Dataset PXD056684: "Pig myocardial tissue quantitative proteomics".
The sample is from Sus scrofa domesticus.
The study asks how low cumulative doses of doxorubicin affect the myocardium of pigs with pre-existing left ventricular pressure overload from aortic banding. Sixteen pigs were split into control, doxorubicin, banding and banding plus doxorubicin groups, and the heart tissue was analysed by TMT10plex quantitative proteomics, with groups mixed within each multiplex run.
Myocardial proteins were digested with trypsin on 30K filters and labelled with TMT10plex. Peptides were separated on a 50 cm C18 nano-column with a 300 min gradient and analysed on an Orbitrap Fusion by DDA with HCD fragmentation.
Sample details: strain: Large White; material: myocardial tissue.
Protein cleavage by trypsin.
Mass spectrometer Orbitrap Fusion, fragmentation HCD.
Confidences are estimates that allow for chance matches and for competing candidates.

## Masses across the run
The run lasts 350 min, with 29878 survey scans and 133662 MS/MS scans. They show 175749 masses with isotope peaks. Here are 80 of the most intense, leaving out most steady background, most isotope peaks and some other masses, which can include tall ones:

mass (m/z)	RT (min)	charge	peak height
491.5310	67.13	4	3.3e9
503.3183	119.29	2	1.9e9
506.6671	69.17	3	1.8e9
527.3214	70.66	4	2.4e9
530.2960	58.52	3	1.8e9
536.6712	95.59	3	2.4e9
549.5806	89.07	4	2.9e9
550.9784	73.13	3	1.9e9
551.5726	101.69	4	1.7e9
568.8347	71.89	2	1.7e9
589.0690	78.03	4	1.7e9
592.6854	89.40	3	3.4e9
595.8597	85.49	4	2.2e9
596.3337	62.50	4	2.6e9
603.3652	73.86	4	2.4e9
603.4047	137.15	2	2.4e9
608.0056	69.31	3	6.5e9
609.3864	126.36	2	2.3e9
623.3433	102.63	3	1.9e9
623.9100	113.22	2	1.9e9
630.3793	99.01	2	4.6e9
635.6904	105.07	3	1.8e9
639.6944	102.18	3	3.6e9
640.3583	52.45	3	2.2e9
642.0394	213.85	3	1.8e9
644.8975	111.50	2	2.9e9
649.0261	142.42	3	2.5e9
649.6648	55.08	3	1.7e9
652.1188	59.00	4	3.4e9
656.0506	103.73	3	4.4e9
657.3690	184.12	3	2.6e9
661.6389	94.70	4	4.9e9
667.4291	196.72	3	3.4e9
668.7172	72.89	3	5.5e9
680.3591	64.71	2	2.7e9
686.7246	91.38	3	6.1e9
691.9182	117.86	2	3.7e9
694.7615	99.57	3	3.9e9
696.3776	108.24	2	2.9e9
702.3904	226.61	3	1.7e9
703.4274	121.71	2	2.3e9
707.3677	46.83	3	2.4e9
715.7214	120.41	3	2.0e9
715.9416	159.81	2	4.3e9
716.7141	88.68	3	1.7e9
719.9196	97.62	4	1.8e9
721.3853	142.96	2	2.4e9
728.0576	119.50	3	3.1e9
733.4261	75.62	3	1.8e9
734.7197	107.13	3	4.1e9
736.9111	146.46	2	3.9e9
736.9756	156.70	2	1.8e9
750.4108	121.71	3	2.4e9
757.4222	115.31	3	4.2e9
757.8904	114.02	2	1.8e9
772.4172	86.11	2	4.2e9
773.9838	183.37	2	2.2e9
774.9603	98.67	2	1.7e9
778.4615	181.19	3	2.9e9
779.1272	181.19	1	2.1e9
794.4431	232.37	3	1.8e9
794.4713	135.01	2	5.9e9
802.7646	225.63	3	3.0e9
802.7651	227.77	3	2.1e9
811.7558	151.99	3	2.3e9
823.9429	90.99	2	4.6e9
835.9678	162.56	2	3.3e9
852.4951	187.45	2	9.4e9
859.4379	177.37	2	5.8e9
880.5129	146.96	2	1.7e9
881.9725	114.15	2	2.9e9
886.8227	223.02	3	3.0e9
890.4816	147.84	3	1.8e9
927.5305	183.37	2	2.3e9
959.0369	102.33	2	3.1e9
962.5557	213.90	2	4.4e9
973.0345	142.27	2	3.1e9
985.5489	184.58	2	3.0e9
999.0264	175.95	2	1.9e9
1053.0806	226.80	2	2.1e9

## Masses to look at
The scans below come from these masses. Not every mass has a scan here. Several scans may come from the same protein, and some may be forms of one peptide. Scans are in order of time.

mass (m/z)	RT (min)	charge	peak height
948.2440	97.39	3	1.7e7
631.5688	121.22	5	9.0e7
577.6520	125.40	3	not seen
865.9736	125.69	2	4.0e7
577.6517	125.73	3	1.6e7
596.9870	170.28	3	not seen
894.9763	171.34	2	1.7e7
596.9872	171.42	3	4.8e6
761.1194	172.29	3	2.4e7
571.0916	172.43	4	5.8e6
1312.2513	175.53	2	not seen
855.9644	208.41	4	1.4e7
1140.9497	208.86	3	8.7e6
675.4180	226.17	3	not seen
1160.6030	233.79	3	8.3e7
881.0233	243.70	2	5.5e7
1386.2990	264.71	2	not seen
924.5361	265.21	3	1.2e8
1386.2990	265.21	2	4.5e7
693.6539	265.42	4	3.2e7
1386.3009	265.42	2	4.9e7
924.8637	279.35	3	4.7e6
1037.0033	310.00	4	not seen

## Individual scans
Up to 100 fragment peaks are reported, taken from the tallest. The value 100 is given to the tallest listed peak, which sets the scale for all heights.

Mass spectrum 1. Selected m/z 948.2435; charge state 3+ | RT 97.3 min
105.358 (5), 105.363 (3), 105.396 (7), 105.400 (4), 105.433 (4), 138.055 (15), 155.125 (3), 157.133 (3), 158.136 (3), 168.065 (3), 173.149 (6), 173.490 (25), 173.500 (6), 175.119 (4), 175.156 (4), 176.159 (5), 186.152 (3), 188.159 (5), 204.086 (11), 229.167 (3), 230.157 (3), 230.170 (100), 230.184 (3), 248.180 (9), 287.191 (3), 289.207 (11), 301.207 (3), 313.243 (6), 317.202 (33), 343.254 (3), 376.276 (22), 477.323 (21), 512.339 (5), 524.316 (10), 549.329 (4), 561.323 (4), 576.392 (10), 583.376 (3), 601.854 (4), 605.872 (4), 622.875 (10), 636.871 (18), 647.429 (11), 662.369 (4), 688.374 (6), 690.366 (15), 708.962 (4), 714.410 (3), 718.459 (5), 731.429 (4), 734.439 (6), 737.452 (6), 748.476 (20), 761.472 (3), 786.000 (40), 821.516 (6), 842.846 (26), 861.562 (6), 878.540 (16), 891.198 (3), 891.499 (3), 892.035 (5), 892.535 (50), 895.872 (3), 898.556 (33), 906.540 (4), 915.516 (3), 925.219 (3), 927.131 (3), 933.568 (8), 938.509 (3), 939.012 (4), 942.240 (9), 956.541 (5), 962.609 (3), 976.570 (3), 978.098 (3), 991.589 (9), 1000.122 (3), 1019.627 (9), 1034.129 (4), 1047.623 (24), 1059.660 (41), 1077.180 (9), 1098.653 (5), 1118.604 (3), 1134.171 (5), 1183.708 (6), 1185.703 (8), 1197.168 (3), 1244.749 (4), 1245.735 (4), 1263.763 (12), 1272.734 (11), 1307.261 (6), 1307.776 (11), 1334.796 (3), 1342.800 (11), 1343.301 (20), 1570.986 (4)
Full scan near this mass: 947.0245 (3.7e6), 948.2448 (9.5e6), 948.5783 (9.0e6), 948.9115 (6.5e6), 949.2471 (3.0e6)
Possible identities:
  [+229.1629]-SPFEK[+229.1629]PGAPGK[+229.1629]PTITAVTK[+229.1629] [high, 99%]
From: Titin (A0A8D1CN76)
Labelled peaks:
230.170 whole tag
289.207 a1
317.202 b1
376.276 y1
477.323 y2
512.339 internal K[+229.1629]PG
524.316 b5^2+
561.323 b3
576.392 y3
583.376 internal K[+229.1629]PGA
636.871 b8^2+
647.429 y4
662.369 a4
690.366 b4
708.962 y9^2+
731.429 internal PFEK[+229.1629]
737.452 internal PGAPGK[+229.1629]
748.476 y5
761.472 y16^3+
786.000 y11^2+
821.516 y12^2+
842.846 y18^3+
861.562 y6
892.535 b11^2+
898.556 y14^2+
942.240 p-H2O^3+
962.609 y7
991.589 b13^2+
1019.627 a5
1047.623 b5
1059.660 y8
1077.180 y15^2+
1098.653 b15^2+
1134.171 b16^2+
1183.708 b17^2+
1263.763 y18^2+
1272.734 b8
1570.986 y11

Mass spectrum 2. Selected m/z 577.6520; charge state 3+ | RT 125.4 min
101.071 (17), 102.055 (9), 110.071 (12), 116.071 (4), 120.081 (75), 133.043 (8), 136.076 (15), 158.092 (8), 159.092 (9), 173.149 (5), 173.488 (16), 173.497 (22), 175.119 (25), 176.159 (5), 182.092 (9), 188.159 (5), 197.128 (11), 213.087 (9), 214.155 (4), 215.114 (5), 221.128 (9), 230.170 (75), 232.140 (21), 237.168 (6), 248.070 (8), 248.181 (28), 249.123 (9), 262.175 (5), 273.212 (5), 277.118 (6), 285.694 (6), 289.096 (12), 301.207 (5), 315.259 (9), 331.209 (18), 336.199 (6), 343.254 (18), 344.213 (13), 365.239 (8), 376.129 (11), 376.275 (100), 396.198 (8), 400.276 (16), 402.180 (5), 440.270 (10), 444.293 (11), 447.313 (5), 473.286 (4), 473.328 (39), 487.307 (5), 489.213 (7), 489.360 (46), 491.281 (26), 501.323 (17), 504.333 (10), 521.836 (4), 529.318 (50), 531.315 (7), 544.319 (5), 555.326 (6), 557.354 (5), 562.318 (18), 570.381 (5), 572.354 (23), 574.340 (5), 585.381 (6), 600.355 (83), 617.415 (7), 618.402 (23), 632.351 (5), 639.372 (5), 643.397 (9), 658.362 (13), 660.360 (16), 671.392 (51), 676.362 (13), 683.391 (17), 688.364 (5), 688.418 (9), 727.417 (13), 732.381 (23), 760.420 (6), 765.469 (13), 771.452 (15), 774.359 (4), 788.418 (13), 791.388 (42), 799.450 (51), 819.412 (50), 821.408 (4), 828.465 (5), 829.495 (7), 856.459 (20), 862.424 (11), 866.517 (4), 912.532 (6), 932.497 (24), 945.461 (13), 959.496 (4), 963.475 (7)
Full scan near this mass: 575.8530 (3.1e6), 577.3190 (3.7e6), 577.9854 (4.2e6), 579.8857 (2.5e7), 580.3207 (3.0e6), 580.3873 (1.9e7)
Possible identities:
  [+229.1629]-LGEAAQLSC[+57.0215]QIVGR [high, 99%]
From: Titin (A0A8D1CN76)
Labelled peaks:
101.071 immonium Q
102.055 immonium E
133.043 immonium C(cam)
158.092 y1-NH3
175.119 y1
215.114 y2-NH3
230.170 whole tag
232.140 y2
315.259 a1
331.209 y3
343.254 b1
376.129 internal SC[+57.0215]Q
400.276 b2
402.180 internal C[+57.0215]QI
444.293 y4
489.213 internal QLSC[+57.0215]
501.323 a3
529.318 b3
555.326 y5-NH3
572.354 y5
600.355 b4
643.397 a5
671.392 b5
732.381 y6
771.452 a6
799.450 b6
819.412 y7
912.532 b7
932.497 y8

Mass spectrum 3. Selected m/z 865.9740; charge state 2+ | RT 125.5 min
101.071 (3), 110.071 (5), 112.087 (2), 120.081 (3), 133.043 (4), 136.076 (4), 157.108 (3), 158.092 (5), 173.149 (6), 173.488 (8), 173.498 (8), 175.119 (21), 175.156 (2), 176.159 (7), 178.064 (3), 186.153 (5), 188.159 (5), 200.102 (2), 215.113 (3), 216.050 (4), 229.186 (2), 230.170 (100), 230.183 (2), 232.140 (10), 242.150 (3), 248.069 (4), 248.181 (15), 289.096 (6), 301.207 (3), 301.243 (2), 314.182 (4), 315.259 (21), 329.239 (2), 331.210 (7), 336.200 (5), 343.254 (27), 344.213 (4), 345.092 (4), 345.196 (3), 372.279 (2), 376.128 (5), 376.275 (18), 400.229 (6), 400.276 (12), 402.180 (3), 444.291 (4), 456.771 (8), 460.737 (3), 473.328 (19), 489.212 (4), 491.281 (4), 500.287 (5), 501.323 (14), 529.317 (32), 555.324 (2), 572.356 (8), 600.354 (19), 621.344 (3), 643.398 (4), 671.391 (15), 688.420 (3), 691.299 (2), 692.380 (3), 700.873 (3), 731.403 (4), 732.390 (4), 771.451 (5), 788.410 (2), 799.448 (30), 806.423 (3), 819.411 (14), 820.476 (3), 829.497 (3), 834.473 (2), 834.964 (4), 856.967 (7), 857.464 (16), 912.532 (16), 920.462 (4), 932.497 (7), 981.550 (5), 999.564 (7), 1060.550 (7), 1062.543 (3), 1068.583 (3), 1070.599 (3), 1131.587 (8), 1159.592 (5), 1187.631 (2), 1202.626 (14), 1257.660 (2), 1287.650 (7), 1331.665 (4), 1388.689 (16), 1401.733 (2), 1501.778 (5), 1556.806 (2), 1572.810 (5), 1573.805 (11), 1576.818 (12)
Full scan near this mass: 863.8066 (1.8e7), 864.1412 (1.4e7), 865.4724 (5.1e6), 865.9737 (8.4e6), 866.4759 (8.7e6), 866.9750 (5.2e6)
The same neutral mass as scan 2, at another charge and at about the same time. Recurring here: that scan's b7, y1, y2, y3, y4, y5, y7 and y8.
Possible identities:
  [+229.1629]-LGEAAQLSC[+57.0215]QIVGR [high, 99%]
From: Titin (A0A8D1CN76)
Labelled peaks:
101.071 immonium Q
112.087 immonium R-NH3
133.043 immonium C(cam)
157.108 y1-H2O
158.092 y1-NH3
175.119 y1
200.102 internal AQ
215.113 y2-NH3
230.170 whole tag
232.140 y2
242.150 internal QL
248.069 internal SC[+57.0215]
289.096 internal C[+57.0215]Q
314.182 y3-NH3
315.259 a1
331.210 y3
343.254 b1
372.279 a2
376.128 internal SC[+57.0215]Q
400.276 b2
402.180 internal C[+57.0215]QI
444.291 y4
489.212 internal QLSC[+57.0215]
501.323 a3
529.317 b3
555.324 y5-NH3
572.356 y5
600.354 b4
643.398 a5
671.391 b5
771.451 a6
799.448 b6
819.411 y7
856.967 p-H2O^2+
857.464 p-NH3^2+
912.532 b7
932.497 y8
981.550 b8-H2O
999.564 b8
1060.550 y9
1131.587 y10
1159.592 b9
1202.626 y11
1287.650 b10
1331.665 y12
1388.689 y13

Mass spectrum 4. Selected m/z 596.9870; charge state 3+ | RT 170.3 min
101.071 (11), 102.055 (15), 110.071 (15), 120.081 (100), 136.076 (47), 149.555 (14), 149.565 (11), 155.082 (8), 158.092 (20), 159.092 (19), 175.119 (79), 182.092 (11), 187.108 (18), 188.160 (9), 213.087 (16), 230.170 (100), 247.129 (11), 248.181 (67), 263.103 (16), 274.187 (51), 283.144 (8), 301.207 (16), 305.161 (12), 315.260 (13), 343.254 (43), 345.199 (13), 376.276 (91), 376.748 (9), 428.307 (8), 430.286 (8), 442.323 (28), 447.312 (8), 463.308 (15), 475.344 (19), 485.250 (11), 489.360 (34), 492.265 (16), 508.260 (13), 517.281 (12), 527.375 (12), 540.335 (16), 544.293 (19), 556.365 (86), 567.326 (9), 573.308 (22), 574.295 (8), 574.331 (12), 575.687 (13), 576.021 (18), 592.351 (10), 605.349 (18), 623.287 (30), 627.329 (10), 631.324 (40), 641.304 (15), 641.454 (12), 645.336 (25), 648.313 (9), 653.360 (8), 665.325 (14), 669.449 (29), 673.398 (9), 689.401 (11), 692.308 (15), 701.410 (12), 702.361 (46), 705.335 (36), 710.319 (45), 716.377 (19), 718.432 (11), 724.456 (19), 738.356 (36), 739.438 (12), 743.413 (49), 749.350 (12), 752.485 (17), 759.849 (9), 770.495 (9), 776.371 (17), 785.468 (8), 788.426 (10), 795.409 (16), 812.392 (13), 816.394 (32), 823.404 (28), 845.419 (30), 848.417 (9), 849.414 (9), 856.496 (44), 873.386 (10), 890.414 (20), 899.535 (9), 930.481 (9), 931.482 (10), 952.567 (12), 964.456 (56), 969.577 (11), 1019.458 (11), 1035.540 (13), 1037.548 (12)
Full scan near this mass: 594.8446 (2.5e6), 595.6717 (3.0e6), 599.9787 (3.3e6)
Possible identities:
  [+229.1629]-IVNLTENAGYYFR [high, 99%]
From: Titin (A0A8D1CN76)
Labelled peaks:
102.055 immonium E
120.081 immonium F
136.076 immonium Y
158.092 y1-NH3
175.119 y1
230.170 whole tag
305.161 y2-NH3
315.260 a1
343.254 b1
442.323 b2
485.250 y3
556.365 b3
641.454 a4
648.313 y4
669.449 b4
705.335 y5
752.485 b5-H2O
770.495 b5
776.371 y6
873.386 y7-NH3
890.414 y7
899.535 b6
1019.458 y8

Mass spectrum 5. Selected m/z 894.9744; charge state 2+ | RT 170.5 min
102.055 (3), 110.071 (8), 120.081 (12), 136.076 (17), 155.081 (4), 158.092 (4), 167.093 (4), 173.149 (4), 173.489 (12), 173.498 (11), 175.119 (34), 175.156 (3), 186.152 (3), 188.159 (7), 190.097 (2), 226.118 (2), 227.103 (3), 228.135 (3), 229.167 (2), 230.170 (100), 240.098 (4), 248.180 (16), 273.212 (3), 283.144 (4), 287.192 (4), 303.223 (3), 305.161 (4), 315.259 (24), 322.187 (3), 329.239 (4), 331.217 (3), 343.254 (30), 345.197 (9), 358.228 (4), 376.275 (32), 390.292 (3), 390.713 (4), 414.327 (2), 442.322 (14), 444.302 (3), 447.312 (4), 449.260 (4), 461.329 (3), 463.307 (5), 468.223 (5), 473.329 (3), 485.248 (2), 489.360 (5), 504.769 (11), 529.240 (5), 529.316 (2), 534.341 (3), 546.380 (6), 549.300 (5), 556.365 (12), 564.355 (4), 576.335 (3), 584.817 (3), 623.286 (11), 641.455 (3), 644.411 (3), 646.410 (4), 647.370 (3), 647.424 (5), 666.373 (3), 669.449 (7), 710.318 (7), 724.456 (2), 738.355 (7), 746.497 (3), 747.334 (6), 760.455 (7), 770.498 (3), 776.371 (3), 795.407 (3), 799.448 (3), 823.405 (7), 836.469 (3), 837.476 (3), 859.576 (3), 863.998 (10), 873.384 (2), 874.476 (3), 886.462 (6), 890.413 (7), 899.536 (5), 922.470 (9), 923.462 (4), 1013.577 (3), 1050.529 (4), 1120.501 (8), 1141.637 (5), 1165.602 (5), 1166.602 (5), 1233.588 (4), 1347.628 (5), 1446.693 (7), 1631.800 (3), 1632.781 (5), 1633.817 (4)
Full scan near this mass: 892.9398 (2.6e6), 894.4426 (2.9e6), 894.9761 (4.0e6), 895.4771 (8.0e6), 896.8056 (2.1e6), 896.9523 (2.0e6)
The same neutral mass as scan 4, at another charge and at about the same time. The peaks in common include scan 4's b3, b4, b5, b6, y1, y3, y6 and y7.
Possible identities:
  [+229.1629]-IVNLTENAGYYFR [high, 99%]
From: Titin (A0A8D1CN76)
Labelled peaks:
102.055 immonium E
120.081 immonium F
136.076 immonium Y
158.092 y1-NH3
175.119 y1
230.170 whole tag
305.161 y2-NH3
315.259 a1
322.187 y2
343.254 b1
414.327 a2
442.322 b2
468.223 y3-NH3
485.248 y3
556.365 b3
641.455 a4
669.449 b4
770.498 b5
776.371 y6
873.384 y7-NH3
886.462 p-NH3^2+
890.413 y7
899.536 b6
1013.577 b7
1120.501 y9
1141.637 b9
1233.588 y10
1347.628 y11
1446.693 y12
Probably co-isolated: [+229.1629]-DYDSLVQPGFFDR/2 at m/z 894.44, with b3 623.286, b4 710.318, y6 738.355, b5 823.405, b6 922.470, b7 1050.529, y10 1165.602

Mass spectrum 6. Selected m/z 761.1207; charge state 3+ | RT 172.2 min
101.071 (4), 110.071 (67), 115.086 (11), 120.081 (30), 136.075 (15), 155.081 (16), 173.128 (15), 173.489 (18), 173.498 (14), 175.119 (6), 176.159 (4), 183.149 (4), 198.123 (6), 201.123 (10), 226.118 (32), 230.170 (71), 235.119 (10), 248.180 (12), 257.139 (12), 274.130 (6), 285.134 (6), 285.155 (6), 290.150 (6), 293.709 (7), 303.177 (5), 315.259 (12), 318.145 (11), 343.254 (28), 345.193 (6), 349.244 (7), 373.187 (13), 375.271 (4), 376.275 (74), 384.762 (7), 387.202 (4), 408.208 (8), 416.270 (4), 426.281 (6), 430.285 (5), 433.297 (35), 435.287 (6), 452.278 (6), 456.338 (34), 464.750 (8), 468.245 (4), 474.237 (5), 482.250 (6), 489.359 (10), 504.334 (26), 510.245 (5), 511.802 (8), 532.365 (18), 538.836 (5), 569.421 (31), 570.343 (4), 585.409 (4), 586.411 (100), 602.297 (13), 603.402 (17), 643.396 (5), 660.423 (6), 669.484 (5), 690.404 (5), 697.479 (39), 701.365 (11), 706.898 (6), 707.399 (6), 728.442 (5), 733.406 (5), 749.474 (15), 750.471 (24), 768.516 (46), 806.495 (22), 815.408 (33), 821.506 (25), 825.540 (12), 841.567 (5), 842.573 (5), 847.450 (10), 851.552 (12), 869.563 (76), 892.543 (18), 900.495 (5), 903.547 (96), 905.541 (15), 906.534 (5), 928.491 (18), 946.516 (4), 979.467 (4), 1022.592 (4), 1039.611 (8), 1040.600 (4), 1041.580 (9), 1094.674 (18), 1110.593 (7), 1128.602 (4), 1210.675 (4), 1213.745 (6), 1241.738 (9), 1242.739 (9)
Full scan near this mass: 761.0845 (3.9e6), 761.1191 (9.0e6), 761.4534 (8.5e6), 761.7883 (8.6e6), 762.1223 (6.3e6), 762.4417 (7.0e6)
Possible identities:
  [+229.1629]-LLLQATPQFHPGYPLK[+229.1629] [high, 99%]
From: Titin (A0A8D1CN76)
Labelled peaks:
101.071 immonium Q
110.071 immonium H
120.081 immonium F
136.075 immonium Y
155.081 internal PG
198.123 internal PQ-CO
226.118 internal PQ
230.170 whole tag
235.119 internal HP
257.139 internal FH-CO
285.134 internal FH
293.709 y3^2+
315.259 a1
318.145 internal PGY
343.254 b1
373.187 internal PQF
376.275 y1
452.278 y6^2+
456.338 b2
474.237 internal TPQF
489.359 y2
510.245 internal PQFH
569.421 b3
586.411 y3
669.484 a4
697.479 b4
706.898 y10^2+
707.399 y10^2+ M+1
749.474 y4
768.516 b5
806.495 y5
841.567 a6
842.573 a6 M+1
851.552 b6-H2O
869.563 b6
903.547 y6
1040.600 y7
1094.674 b8
1213.745 a9
1241.738 b9
1242.739 b9 M+1

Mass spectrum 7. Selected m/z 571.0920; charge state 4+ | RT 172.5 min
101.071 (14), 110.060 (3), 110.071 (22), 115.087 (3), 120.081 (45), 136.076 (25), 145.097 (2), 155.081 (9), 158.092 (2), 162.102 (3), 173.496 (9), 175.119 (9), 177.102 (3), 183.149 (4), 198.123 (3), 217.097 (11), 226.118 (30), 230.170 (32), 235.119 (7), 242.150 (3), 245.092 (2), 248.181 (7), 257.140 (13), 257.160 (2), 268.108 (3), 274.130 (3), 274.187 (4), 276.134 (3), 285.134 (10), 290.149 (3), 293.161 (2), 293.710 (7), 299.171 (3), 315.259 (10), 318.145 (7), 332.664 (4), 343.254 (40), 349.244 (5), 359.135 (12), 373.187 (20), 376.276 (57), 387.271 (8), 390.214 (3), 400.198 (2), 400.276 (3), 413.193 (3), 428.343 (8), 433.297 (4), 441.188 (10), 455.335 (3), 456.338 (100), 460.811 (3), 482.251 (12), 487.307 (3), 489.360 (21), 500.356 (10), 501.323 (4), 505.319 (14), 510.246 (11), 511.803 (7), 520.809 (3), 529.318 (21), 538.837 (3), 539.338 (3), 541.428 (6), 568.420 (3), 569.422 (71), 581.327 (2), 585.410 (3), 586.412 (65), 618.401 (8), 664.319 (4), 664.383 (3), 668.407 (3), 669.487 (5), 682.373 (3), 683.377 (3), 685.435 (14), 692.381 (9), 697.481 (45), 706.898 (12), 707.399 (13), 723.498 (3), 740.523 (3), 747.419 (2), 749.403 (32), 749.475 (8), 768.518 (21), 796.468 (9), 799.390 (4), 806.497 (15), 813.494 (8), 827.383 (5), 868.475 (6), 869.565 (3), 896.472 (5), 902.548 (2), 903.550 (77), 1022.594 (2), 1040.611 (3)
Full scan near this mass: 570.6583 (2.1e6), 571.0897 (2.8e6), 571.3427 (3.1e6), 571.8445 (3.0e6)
Same neutral mass as scan 6, in a different charge state and at about the same time. The peaks in common include scan 6's y2, y3, y3^2+, y4, y5, y6, y7 and y10^2+.
Possible identities:
  [+229.1629]-LLLQATPQFHPGYPLK[+229.1629] [high, 99%]
From: Titin (A0A8D1CN76)
Labelled peaks:
101.071 immonium Q
110.071 immonium H
120.081 immonium F
136.076 immonium Y
155.081 internal PG
198.123 internal PQ-CO
226.118 internal PQ
230.170 whole tag
235.119 internal HP
242.150 internal LQ
257.140 internal FH-CO
276.134 internal QF
285.134 internal FH
293.710 y3^2+
315.259 a1
318.145 internal PGY
343.254 b1
373.187 internal PQF
376.276 y1
413.193 internal QFH
428.343 a2
456.338 b2
489.360 y2
510.246 internal PQFH
520.809 y7^2+
541.428 a3
569.422 b3
586.412 y3
664.319 internal PQFHPG
669.487 a4
697.481 b4
706.898 y10^2+
707.399 y10^2+ M+1
740.523 a5
749.475 y4
768.518 b5
806.497 y5
869.565 b6
903.550 y6
1040.611 y7

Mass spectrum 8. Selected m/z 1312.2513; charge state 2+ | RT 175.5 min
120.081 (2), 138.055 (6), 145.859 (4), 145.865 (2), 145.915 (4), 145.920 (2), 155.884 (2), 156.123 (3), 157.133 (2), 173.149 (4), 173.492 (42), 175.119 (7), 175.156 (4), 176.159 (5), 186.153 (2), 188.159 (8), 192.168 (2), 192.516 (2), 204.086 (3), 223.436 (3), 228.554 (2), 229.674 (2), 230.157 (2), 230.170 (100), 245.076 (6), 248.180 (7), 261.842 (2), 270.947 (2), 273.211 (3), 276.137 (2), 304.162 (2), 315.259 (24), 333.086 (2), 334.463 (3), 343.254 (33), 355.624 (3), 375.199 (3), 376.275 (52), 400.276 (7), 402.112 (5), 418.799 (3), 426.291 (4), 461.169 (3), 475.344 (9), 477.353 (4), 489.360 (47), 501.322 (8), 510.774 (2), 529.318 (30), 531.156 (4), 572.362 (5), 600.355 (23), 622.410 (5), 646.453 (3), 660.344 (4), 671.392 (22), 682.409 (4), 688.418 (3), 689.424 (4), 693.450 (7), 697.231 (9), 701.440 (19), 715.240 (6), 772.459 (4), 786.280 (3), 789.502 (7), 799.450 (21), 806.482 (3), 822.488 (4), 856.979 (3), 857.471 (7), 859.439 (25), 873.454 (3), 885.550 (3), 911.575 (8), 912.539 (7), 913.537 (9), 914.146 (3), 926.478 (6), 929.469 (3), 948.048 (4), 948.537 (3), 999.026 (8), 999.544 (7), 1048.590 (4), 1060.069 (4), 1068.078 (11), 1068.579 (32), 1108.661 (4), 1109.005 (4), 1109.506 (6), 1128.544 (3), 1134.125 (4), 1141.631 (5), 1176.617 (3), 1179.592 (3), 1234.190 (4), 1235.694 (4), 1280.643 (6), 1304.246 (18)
Compared with scan 2, the neutral mass is about 892.55 Da heavier. The peaks in common include scan 2's b1, b2, b3, b4, b5, b6 and b7.
Possible identities:
  [+229.1629]-LGEAAQLSC[+57.0215]QIVGRPLPDIK[+229.1629] [high, 99%]
From: Titin (A0A8D1CN76)
Labelled peaks:
230.170 whole tag
315.259 a1
343.254 b1
376.275 y1
400.276 b2
489.360 y2
501.322 a3
529.318 b3
572.362 a4
600.355 b4
671.392 b5
701.440 y4
799.450 b6
911.575 y6
912.539 b7
1068.078 b18^2+

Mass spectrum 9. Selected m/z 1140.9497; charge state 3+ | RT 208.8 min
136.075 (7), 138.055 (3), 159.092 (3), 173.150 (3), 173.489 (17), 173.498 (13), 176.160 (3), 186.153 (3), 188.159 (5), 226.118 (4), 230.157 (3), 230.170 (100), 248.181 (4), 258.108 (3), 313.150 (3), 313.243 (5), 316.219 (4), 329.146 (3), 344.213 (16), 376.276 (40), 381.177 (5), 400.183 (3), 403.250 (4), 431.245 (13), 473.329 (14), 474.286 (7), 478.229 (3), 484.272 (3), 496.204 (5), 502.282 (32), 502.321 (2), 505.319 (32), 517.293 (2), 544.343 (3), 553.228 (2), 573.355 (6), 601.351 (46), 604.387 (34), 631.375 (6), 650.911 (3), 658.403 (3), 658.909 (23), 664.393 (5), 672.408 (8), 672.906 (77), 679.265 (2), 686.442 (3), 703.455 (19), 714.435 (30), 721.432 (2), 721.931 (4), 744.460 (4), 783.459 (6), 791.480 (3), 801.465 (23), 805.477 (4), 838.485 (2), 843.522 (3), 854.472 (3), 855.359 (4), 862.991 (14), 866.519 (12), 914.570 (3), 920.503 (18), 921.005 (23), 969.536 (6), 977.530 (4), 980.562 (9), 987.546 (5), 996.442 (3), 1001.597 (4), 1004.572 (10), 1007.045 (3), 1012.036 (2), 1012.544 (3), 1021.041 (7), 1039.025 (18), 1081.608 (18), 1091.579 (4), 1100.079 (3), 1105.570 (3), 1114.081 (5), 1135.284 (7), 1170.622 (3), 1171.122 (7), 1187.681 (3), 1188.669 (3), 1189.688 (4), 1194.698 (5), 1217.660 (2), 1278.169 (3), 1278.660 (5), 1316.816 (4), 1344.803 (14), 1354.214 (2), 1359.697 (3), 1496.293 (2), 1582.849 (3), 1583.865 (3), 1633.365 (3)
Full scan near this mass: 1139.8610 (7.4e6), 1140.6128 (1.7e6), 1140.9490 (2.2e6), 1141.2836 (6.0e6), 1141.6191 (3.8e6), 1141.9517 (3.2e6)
Possible identities:
  [+229.1629]-NSAVISWK[+229.1629]PPADDGGSWITNYVVEK[+229.1629] [high, 99%]
From: Titin (A0A8D1CN76)
Labelled peaks:
136.075 immonium Y
159.092 immonium W
230.170 whole tag
316.219 a1
344.213 b1
376.276 y1
381.177 internal PPAD
403.250 a2
431.245 b2
474.286 a3
478.229 internal TNYV
484.272 b3-H2O
496.204 internal PPADD
502.282 b3
505.319 y2
544.343 internal WK[+229.1629]
553.228 internal PPADDG
573.355 a4
601.351 b4
604.387 y3
631.375 internal SWK[+229.1629]
664.393 b8-NH3^2+
672.906 b8^2+
686.442 a5
703.455 y4
714.435 b5
721.432 b9^2+
721.931 b9^2+ M+1
744.460 internal ISWK[+229.1629]
783.459 b6-H2O
801.465 b6
805.477 b11^2+
854.472 b12-NH3^2+
862.991 b12^2+
866.519 y5
920.503 b13^2+
921.005 b13^2+ M+1
969.536 b7-H2O
977.530 b15^2+
980.562 y6
987.546 b7
1012.036 b16-H2O^2+
1012.544 b16-H2O^2+ M+1
1021.041 b16^2+
1039.025 y17^2+
1081.608 y7
1105.570 b17-NH3^2+
1114.081 b17^2+
1135.284 p-NH3^3+
1170.622 b18^2+
1171.122 b18^2+ M+1
1194.698 y8
1217.660 y18^2+
1278.169 b20^2+
1278.660 b20^2+ M+1
1316.816 a8
1344.803 b8
1354.214 y20^2+
1359.697 b21^2+

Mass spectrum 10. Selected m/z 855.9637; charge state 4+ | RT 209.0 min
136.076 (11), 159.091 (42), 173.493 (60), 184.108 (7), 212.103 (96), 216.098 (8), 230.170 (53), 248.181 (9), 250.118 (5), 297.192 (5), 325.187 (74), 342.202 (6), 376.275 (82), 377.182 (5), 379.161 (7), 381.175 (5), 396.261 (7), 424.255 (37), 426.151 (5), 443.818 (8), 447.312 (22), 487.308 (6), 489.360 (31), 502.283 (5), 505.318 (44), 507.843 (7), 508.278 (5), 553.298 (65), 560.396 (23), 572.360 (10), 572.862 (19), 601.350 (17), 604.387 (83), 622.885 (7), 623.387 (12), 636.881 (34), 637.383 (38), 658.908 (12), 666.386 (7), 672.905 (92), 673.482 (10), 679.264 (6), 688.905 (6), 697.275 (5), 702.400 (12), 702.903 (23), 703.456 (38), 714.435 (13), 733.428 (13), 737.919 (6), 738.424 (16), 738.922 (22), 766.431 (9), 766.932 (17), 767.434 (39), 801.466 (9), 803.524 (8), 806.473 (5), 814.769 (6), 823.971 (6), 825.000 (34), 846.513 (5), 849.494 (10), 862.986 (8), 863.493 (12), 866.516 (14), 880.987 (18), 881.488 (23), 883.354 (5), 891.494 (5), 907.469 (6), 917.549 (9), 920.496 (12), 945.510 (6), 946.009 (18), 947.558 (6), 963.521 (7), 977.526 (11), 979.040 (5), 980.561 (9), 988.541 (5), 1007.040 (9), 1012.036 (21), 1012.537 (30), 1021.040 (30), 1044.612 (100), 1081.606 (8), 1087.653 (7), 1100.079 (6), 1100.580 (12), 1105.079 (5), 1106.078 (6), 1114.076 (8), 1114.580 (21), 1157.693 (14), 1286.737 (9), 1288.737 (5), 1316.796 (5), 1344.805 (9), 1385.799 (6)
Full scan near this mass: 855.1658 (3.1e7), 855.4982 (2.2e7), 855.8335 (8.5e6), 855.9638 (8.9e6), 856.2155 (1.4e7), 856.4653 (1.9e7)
Same neutral mass as scan 9, at another charge and at about the same time. The peaks in common include that scan's b17^2+, y1, y2, y3, y4, y5, y6 and y7.
Possible identities:
  [+229.1629]-NSAVISWK[+229.1629]PPADDGGSWITNYVVEK[+229.1629] [high, 99%]
From: Titin (A0A8D1CN76)
Labelled peaks:
136.076 immonium Y
159.091 immonium W
230.170 whole tag
376.275 y1
377.182 internal NYV
379.161 internal TNY
381.175 internal PPAD
487.308 y2-H2O
502.283 b3
505.318 y2
601.350 b4
604.387 y3
672.905 b8^2+
703.456 y4
714.435 b5
801.466 b6
849.494 y5-NH3
862.986 b12^2+
863.493 b12^2+ M+1
866.516 y5
920.496 b13^2+
977.526 b15^2+
980.561 y6
1012.036 b16-H2O^2+
1012.537 b16-H2O^2+ M+1
1021.040 b16^2+
1081.606 y7
1105.079 b17-H2O^2+
1114.076 b17^2+
1344.805 b8
Probably co-isolated: [+229.1629]-VK[+229.1629]NLTEEMAGLDEIIAK[+229.1629]/3 at m/z 854.50, with y2 447.312, y3 560.396, y4 673.482, y6 917.549, y8 1087.653

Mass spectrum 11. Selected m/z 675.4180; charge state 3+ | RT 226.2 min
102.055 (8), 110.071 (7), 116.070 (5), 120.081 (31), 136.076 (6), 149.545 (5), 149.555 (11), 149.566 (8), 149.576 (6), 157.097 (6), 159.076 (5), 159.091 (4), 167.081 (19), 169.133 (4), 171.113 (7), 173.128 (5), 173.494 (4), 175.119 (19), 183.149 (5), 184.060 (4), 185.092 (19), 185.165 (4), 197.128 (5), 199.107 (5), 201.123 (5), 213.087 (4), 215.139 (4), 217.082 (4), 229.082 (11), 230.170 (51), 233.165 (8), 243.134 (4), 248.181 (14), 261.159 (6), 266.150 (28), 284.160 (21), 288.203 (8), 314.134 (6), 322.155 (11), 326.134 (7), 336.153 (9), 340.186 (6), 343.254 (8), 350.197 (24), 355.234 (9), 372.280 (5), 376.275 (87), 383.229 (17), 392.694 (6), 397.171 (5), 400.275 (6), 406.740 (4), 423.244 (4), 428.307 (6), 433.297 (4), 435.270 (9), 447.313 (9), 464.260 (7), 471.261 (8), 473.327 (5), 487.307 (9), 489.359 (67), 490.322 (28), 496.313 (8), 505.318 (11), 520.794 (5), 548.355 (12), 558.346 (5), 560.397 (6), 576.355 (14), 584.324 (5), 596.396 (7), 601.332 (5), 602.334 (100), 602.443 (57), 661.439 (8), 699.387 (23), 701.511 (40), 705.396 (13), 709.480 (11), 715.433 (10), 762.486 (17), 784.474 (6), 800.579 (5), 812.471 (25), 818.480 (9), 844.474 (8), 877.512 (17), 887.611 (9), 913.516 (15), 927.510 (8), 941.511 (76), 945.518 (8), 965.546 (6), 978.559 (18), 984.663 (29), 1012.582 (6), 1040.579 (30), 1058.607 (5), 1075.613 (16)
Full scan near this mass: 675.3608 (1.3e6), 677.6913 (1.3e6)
Possible identities:
  [+229.1629]-GISDPLEVPSVVIIK[+229.1629] [high, 99%]
From: Titin (A0A8D1CN76)
Labelled peaks:
102.055 immonium E
157.097 internal PS-CO
167.081 internal PS-H2O
169.133 internal VP-CO
173.128 internal IS-CO
185.092 internal PS
197.128 internal VP
201.123 internal IS
213.087 internal DP
215.139 internal LE-CO
230.170 whole tag
243.134 internal LE
266.150 internal VPS-H2O
284.160 internal VPS
340.186 internal PLE
372.280 a2
376.275 y1
383.229 internal VPSV
400.275 b2
487.307 b3
489.359 y2
496.313 internal PSVVI
584.324 b4-H2O
602.334 b4
602.443 y3
699.387 b5
701.511 y4
784.474 a6
800.579 y5
812.471 b6
887.611 y6
913.516 a7
941.511 b7
984.663 y7
1012.582 a8
1040.579 b8

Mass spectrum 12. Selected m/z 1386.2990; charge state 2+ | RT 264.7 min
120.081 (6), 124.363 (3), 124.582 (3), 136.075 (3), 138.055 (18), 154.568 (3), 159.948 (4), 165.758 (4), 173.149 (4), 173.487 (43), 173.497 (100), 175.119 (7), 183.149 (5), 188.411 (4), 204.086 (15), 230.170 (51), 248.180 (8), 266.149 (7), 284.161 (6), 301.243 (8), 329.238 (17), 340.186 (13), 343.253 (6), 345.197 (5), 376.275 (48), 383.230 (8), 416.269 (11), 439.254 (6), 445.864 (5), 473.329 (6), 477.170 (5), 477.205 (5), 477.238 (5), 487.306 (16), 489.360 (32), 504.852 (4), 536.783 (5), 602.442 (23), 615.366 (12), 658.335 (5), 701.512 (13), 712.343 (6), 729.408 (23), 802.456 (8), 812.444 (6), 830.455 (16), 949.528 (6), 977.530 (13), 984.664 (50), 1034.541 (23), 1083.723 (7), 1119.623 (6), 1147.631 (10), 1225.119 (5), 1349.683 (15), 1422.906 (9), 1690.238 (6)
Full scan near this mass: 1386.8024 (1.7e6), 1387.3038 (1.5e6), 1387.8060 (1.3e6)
Relative to scan 11, this peptide measures about 747.35 Da heavier. The peaks in common include that scan's y1, y2, y3, y4 and y7. Shifted by that mass: scan 11's b2 to 1147.631 (b9 here), b4 to 1349.683 (b11 here).
Possible identities:
  [+229.1629]-VSAQNTFGISDPLEVPSVVIIK[+229.1629] [high, 99%]
From: Titin (A0A8D1CN76)
Labelled peaks:
120.081 immonium F
230.170 whole tag
266.149 internal VPS-H2O
284.161 internal VPS
301.243 a1
329.238 b1
340.186 internal PLE
376.275 y1
383.230 internal VPSV
416.269 b2
439.254 internal PLEV
487.306 b3
489.360 y2
602.442 y3
615.366 b4
701.512 y4
729.408 b5
802.456 a6
812.444 b6-H2O
830.455 b6
949.528 a7
977.530 b7
984.664 y7
1034.541 b8
1083.723 y8
1147.631 b9
1349.683 b11
1422.906 y11

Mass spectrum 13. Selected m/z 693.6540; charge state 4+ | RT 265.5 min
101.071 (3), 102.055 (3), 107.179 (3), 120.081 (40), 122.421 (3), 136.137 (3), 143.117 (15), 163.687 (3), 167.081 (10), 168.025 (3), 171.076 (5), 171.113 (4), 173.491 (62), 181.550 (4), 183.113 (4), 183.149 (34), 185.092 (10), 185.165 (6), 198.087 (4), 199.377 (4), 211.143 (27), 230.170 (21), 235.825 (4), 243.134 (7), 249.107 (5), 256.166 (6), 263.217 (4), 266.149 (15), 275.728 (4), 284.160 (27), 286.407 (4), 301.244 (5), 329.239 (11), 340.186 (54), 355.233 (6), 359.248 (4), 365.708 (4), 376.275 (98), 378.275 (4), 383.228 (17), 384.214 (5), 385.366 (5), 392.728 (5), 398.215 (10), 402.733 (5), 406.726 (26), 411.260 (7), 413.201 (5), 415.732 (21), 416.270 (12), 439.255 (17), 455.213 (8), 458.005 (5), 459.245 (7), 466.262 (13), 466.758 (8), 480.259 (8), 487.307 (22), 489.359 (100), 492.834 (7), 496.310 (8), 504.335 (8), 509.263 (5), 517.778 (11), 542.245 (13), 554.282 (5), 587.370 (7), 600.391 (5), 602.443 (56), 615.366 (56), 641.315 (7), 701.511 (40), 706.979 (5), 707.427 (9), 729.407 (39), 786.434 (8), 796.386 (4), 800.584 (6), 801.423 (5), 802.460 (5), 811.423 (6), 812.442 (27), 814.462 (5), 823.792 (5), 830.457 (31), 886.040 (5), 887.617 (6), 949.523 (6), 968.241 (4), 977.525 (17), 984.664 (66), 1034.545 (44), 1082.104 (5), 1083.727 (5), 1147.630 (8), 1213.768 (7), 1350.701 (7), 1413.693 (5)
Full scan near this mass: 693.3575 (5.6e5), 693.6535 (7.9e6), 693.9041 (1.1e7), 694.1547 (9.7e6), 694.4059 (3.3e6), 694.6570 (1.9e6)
The same neutral mass as scan 12, in a different charge state. The peaks in common include scan 12's b8, b9, y1, y2, y3, y4, y7 and y8.
Possible identities:
  [+229.1629]-VSAQNTFGISDPLEVPSVVIIK[+229.1629] [high, 99%]
From: Titin (A0A8D1CN76)
Labelled peaks:
101.071 immonium Q
102.055 immonium E
120.081 immonium F
143.117 internal GI-CO
167.081 internal PS-H2O
171.113 internal GI
183.149 internal PL-CO
185.092 internal PS
211.143 internal PL
230.170 whole tag
243.134 internal LE
266.149 internal VPS-H2O
284.160 internal VPS
301.244 a1
329.239 b1
340.186 internal PLE
359.248 y1-NH3
376.275 y1
383.228 internal VPSV
413.201 internal ISDP
416.270 b2
439.255 internal PLEV
455.213 internal DPLE
487.307 b3
489.359 y2
492.834 y7^2+
496.310 internal PSVVI
587.370 a4
602.443 y3
615.366 b4
701.511 y4
729.407 b5
800.584 y5
802.460 a6
812.442 b6-H2O
830.457 b6
887.617 y6
949.523 a7
977.525 b7
984.664 y7
1034.545 b8
1083.727 y8
1147.630 b9

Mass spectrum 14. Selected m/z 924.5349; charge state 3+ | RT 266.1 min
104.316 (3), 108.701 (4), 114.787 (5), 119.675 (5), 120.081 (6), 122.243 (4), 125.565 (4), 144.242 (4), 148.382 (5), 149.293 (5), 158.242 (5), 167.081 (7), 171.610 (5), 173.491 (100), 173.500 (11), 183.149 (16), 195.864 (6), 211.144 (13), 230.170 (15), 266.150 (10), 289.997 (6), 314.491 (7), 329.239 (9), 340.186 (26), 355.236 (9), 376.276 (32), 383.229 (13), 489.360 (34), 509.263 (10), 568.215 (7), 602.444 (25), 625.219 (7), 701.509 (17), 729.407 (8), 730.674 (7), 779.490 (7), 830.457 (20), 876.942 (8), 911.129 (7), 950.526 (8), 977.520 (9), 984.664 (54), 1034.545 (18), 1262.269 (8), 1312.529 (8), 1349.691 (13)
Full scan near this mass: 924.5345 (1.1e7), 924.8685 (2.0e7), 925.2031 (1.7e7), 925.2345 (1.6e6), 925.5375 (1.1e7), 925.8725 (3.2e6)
Same neutral mass as scan 12, at another charge. The peaks in common include scan 12's b7, b8, b11, y1, y2, y3, y4 and y7.
Possible identities:
  [+229.1629]-VSAQNTFGISDPLEVPSVVIIK[+229.1629] [high, 99%]
From: Titin (A0A8D1CN76)
Labelled peaks:
120.081 immonium F
183.149 internal PL-CO
211.144 internal PL
230.170 whole tag
329.239 b1
340.186 internal PLE
376.276 y1
383.229 internal VPSV
489.360 y2
602.444 y3
701.509 y4
729.407 b5
830.457 b6
977.520 b7
984.664 y7
1034.545 b8
1349.691 b11

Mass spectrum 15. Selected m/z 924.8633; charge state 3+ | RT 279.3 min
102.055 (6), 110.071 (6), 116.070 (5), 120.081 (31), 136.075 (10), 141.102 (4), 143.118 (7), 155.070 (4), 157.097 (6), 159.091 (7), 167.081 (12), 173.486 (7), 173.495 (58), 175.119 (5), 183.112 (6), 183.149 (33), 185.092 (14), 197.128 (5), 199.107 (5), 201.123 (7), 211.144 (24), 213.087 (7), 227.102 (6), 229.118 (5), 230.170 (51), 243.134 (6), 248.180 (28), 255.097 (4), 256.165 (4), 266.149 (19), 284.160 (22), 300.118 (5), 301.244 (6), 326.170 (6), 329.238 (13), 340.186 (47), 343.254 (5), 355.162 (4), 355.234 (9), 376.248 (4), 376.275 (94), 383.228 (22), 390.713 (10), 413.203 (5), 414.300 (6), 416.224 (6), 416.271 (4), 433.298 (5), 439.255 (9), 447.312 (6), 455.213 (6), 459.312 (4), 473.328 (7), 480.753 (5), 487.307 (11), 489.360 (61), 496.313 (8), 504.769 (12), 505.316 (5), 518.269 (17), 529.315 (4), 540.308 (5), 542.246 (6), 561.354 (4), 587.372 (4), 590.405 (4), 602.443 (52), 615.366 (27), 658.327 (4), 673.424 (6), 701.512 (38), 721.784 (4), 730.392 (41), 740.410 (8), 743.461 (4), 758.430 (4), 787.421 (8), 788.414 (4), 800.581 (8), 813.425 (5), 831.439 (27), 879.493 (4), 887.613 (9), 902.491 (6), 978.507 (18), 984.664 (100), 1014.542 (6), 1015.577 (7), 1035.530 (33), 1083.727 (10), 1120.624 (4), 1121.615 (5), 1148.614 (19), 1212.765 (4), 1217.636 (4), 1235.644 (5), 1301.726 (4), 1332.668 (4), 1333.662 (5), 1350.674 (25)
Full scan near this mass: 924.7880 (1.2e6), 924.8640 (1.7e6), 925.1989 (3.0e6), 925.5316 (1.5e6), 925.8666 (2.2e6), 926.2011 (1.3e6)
Against scan 13, the neutral mass is about 0.98 Da heavier. Recurring here: scan 13's y1, y2, y3, y4, y5, y6, y7 and y8. Shifted by that mass: that scan's b5 to 730.392, b6 to 831.439, b7 to 978.507, b8 to 1035.530, b9 to 1148.614.
Possible identities:
  [+229.1629]-VSAQN[+0.9840]TFGISDPLEVPSVVIIK[+229.1629] [high, 99%]
From: Titin (A0A8D1CN76)
Labelled peaks:
102.055 immonium E
120.081 immonium F
157.097 internal PS-CO
167.081 internal PS-H2O
183.112 internal IS-H2O
183.149 internal PL-CO
185.092 internal PS
197.128 internal VP
201.123 internal IS
211.144 internal PL
213.087 internal DP
229.118 internal EV
230.170 whole tag
243.134 internal LE
266.149 internal VPS-H2O
284.160 internal VPS
300.118 internal SDP
301.244 a1
326.170 internal DPL
329.238 b1
340.186 internal PLE
376.275 y1
383.228 internal VPSV
413.203 internal ISDP
416.271 b2
439.255 internal PLEV
455.213 internal DPLE
459.312 a3
487.307 b3
489.360 y2
496.313 internal PSVVI
587.372 a4
602.443 y3
615.366 b4
701.512 y4
730.392 b5
800.581 y5
813.425 b6-H2O
831.439 b6
887.613 y6
978.507 b7
984.664 y7
1035.530 b8
1083.727 y8
1120.624 a9
1148.614 b9
1212.765 y9
1217.636 b10-H2O
1235.644 b10
1332.668 b11-H2O
1333.662 b11-H2O M+1
1350.674 b11

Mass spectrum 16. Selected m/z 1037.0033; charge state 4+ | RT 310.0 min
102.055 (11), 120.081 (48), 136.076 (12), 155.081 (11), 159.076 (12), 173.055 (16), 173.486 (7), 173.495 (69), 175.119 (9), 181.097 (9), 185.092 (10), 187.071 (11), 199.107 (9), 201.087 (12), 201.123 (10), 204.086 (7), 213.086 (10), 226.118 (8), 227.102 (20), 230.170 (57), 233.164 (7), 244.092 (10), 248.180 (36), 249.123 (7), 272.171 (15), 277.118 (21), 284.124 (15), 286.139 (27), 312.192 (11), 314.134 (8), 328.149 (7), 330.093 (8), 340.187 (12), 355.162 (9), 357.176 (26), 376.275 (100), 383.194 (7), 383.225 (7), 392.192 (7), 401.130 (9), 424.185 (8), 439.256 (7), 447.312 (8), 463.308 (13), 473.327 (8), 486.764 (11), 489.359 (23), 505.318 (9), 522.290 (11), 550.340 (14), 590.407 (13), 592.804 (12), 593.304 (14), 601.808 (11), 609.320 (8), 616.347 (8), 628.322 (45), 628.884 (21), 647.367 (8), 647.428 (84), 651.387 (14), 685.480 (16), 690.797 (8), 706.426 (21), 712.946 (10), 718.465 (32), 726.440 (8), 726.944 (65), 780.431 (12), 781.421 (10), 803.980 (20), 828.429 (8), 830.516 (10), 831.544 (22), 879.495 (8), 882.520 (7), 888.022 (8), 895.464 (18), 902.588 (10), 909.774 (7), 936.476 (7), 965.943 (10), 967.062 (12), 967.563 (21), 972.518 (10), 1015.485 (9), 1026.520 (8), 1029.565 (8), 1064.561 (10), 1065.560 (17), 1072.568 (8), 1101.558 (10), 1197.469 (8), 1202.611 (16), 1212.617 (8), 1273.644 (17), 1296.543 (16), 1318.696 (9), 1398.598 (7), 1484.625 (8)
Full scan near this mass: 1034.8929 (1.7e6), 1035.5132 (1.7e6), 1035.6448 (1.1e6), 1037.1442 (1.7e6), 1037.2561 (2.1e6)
Possible identities:
  [+229.1629]-THTLTVMTEEQEDEGVYTC[+57.0215]VAINEVGEVETSSK[+229.1629] picked at isotope +1 [fairly high, 85%]
  [+229.1629]-THTLTVMTEEQEDEGVYTC[+57.0215]VAIN[+0.9840]EVGEVETSSK[+229.1629] [very low, 5%]
From: Titin (A0A8D1CN76)
Labelled peaks under the best match:
102.055 immonium E
136.076 immonium Y
230.170 whole tag
376.275 y1
383.225 b5-H2O^2+
463.308 y2
550.340 y3
651.387 y4
780.431 y5
879.495 y6
882.520 b6
965.943 b15^2+
1015.485 b16^2+
1065.560 y8

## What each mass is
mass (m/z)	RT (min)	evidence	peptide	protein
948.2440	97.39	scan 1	[+229.1629]-SPFEK[+229.1629]PGAPGK[+229.1629]PTITAVTK[+229.1629]	Titin (A0A8D1CN76)
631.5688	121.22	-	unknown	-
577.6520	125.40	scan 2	[+229.1629]-LGEAAQLSC[+57.0215]QIVGR	Titin (A0A8D1CN76)
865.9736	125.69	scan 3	[+229.1629]-LGEAAQLSC[+57.0215]QIVGR	Titin (A0A8D1CN76)
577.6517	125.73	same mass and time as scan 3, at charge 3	[+229.1629]-LGEAAQLSC[+57.0215]QIVGR	Titin (A0A8D1CN76)
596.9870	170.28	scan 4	[+229.1629]-IVNLTENAGYYFR	Titin (A0A8D1CN76)
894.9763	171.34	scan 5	[+229.1629]-IVNLTENAGYYFR	Titin (A0A8D1CN76)
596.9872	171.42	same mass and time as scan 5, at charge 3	[+229.1629]-IVNLTENAGYYFR	Titin (A0A8D1CN76)
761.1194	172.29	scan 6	[+229.1629]-LLLQATPQFHPGYPLK[+229.1629]	Titin (A0A8D1CN76)
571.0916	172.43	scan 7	[+229.1629]-LLLQATPQFHPGYPLK[+229.1629]	Titin (A0A8D1CN76)
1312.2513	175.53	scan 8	[+229.1629]-LGEAAQLSC[+57.0215]QIVGRPLPDIK[+229.1629]	Titin (A0A8D1CN76)
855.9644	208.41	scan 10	[+229.1629]-NSAVISWK[+229.1629]PPADDGGSWITNYVVEK[+229.1629]	Titin (A0A8D1CN76)
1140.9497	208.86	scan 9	[+229.1629]-NSAVISWK[+229.1629]PPADDGGSWITNYVVEK[+229.1629]	Titin (A0A8D1CN76)
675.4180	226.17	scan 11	[+229.1629]-GISDPLEVPSVVIIK[+229.1629]	Titin (A0A8D1CN76)
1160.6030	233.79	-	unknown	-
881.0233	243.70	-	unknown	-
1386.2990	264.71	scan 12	[+229.1629]-VSAQNTFGISDPLEVPSVVIIK[+229.1629]	Titin (A0A8D1CN76)
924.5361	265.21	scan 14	[+229.1629]-VSAQNTFGISDPLEVPSVVIIK[+229.1629]	Titin (A0A8D1CN76)
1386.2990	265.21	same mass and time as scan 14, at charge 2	[+229.1629]-VSAQNTFGISDPLEVPSVVIIK[+229.1629]	Titin (A0A8D1CN76)
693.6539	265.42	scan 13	[+229.1629]-VSAQNTFGISDPLEVPSVVIIK[+229.1629]	Titin (A0A8D1CN76)
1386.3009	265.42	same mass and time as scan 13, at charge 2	[+229.1629]-VSAQNTFGISDPLEVPSVVIIK[+229.1629]	Titin (A0A8D1CN76)
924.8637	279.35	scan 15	[+229.1629]-VSAQN[+0.9840]TFGISDPLEVPSVVIIK[+229.1629]	Titin (A0A8D1CN76)
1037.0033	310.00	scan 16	[+229.1629]-THTLTVMTEEQEDEGVYTC[+57.0215]VAINEVGEVETSSK[+229.1629] picked at isotope +1	Titin (A0A8D1CN76)

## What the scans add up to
- Scans 1, 2, 3, 4, 5, 6, 7, 8, 9, 10, 11, 12, 13, 14, 15 and 16: 9 peptides of Titin (A0A8D1CN76). These scans cover residues 24143-24162, 24184-24232, 24335-24359 and 24382-24435 of its 27023 residues.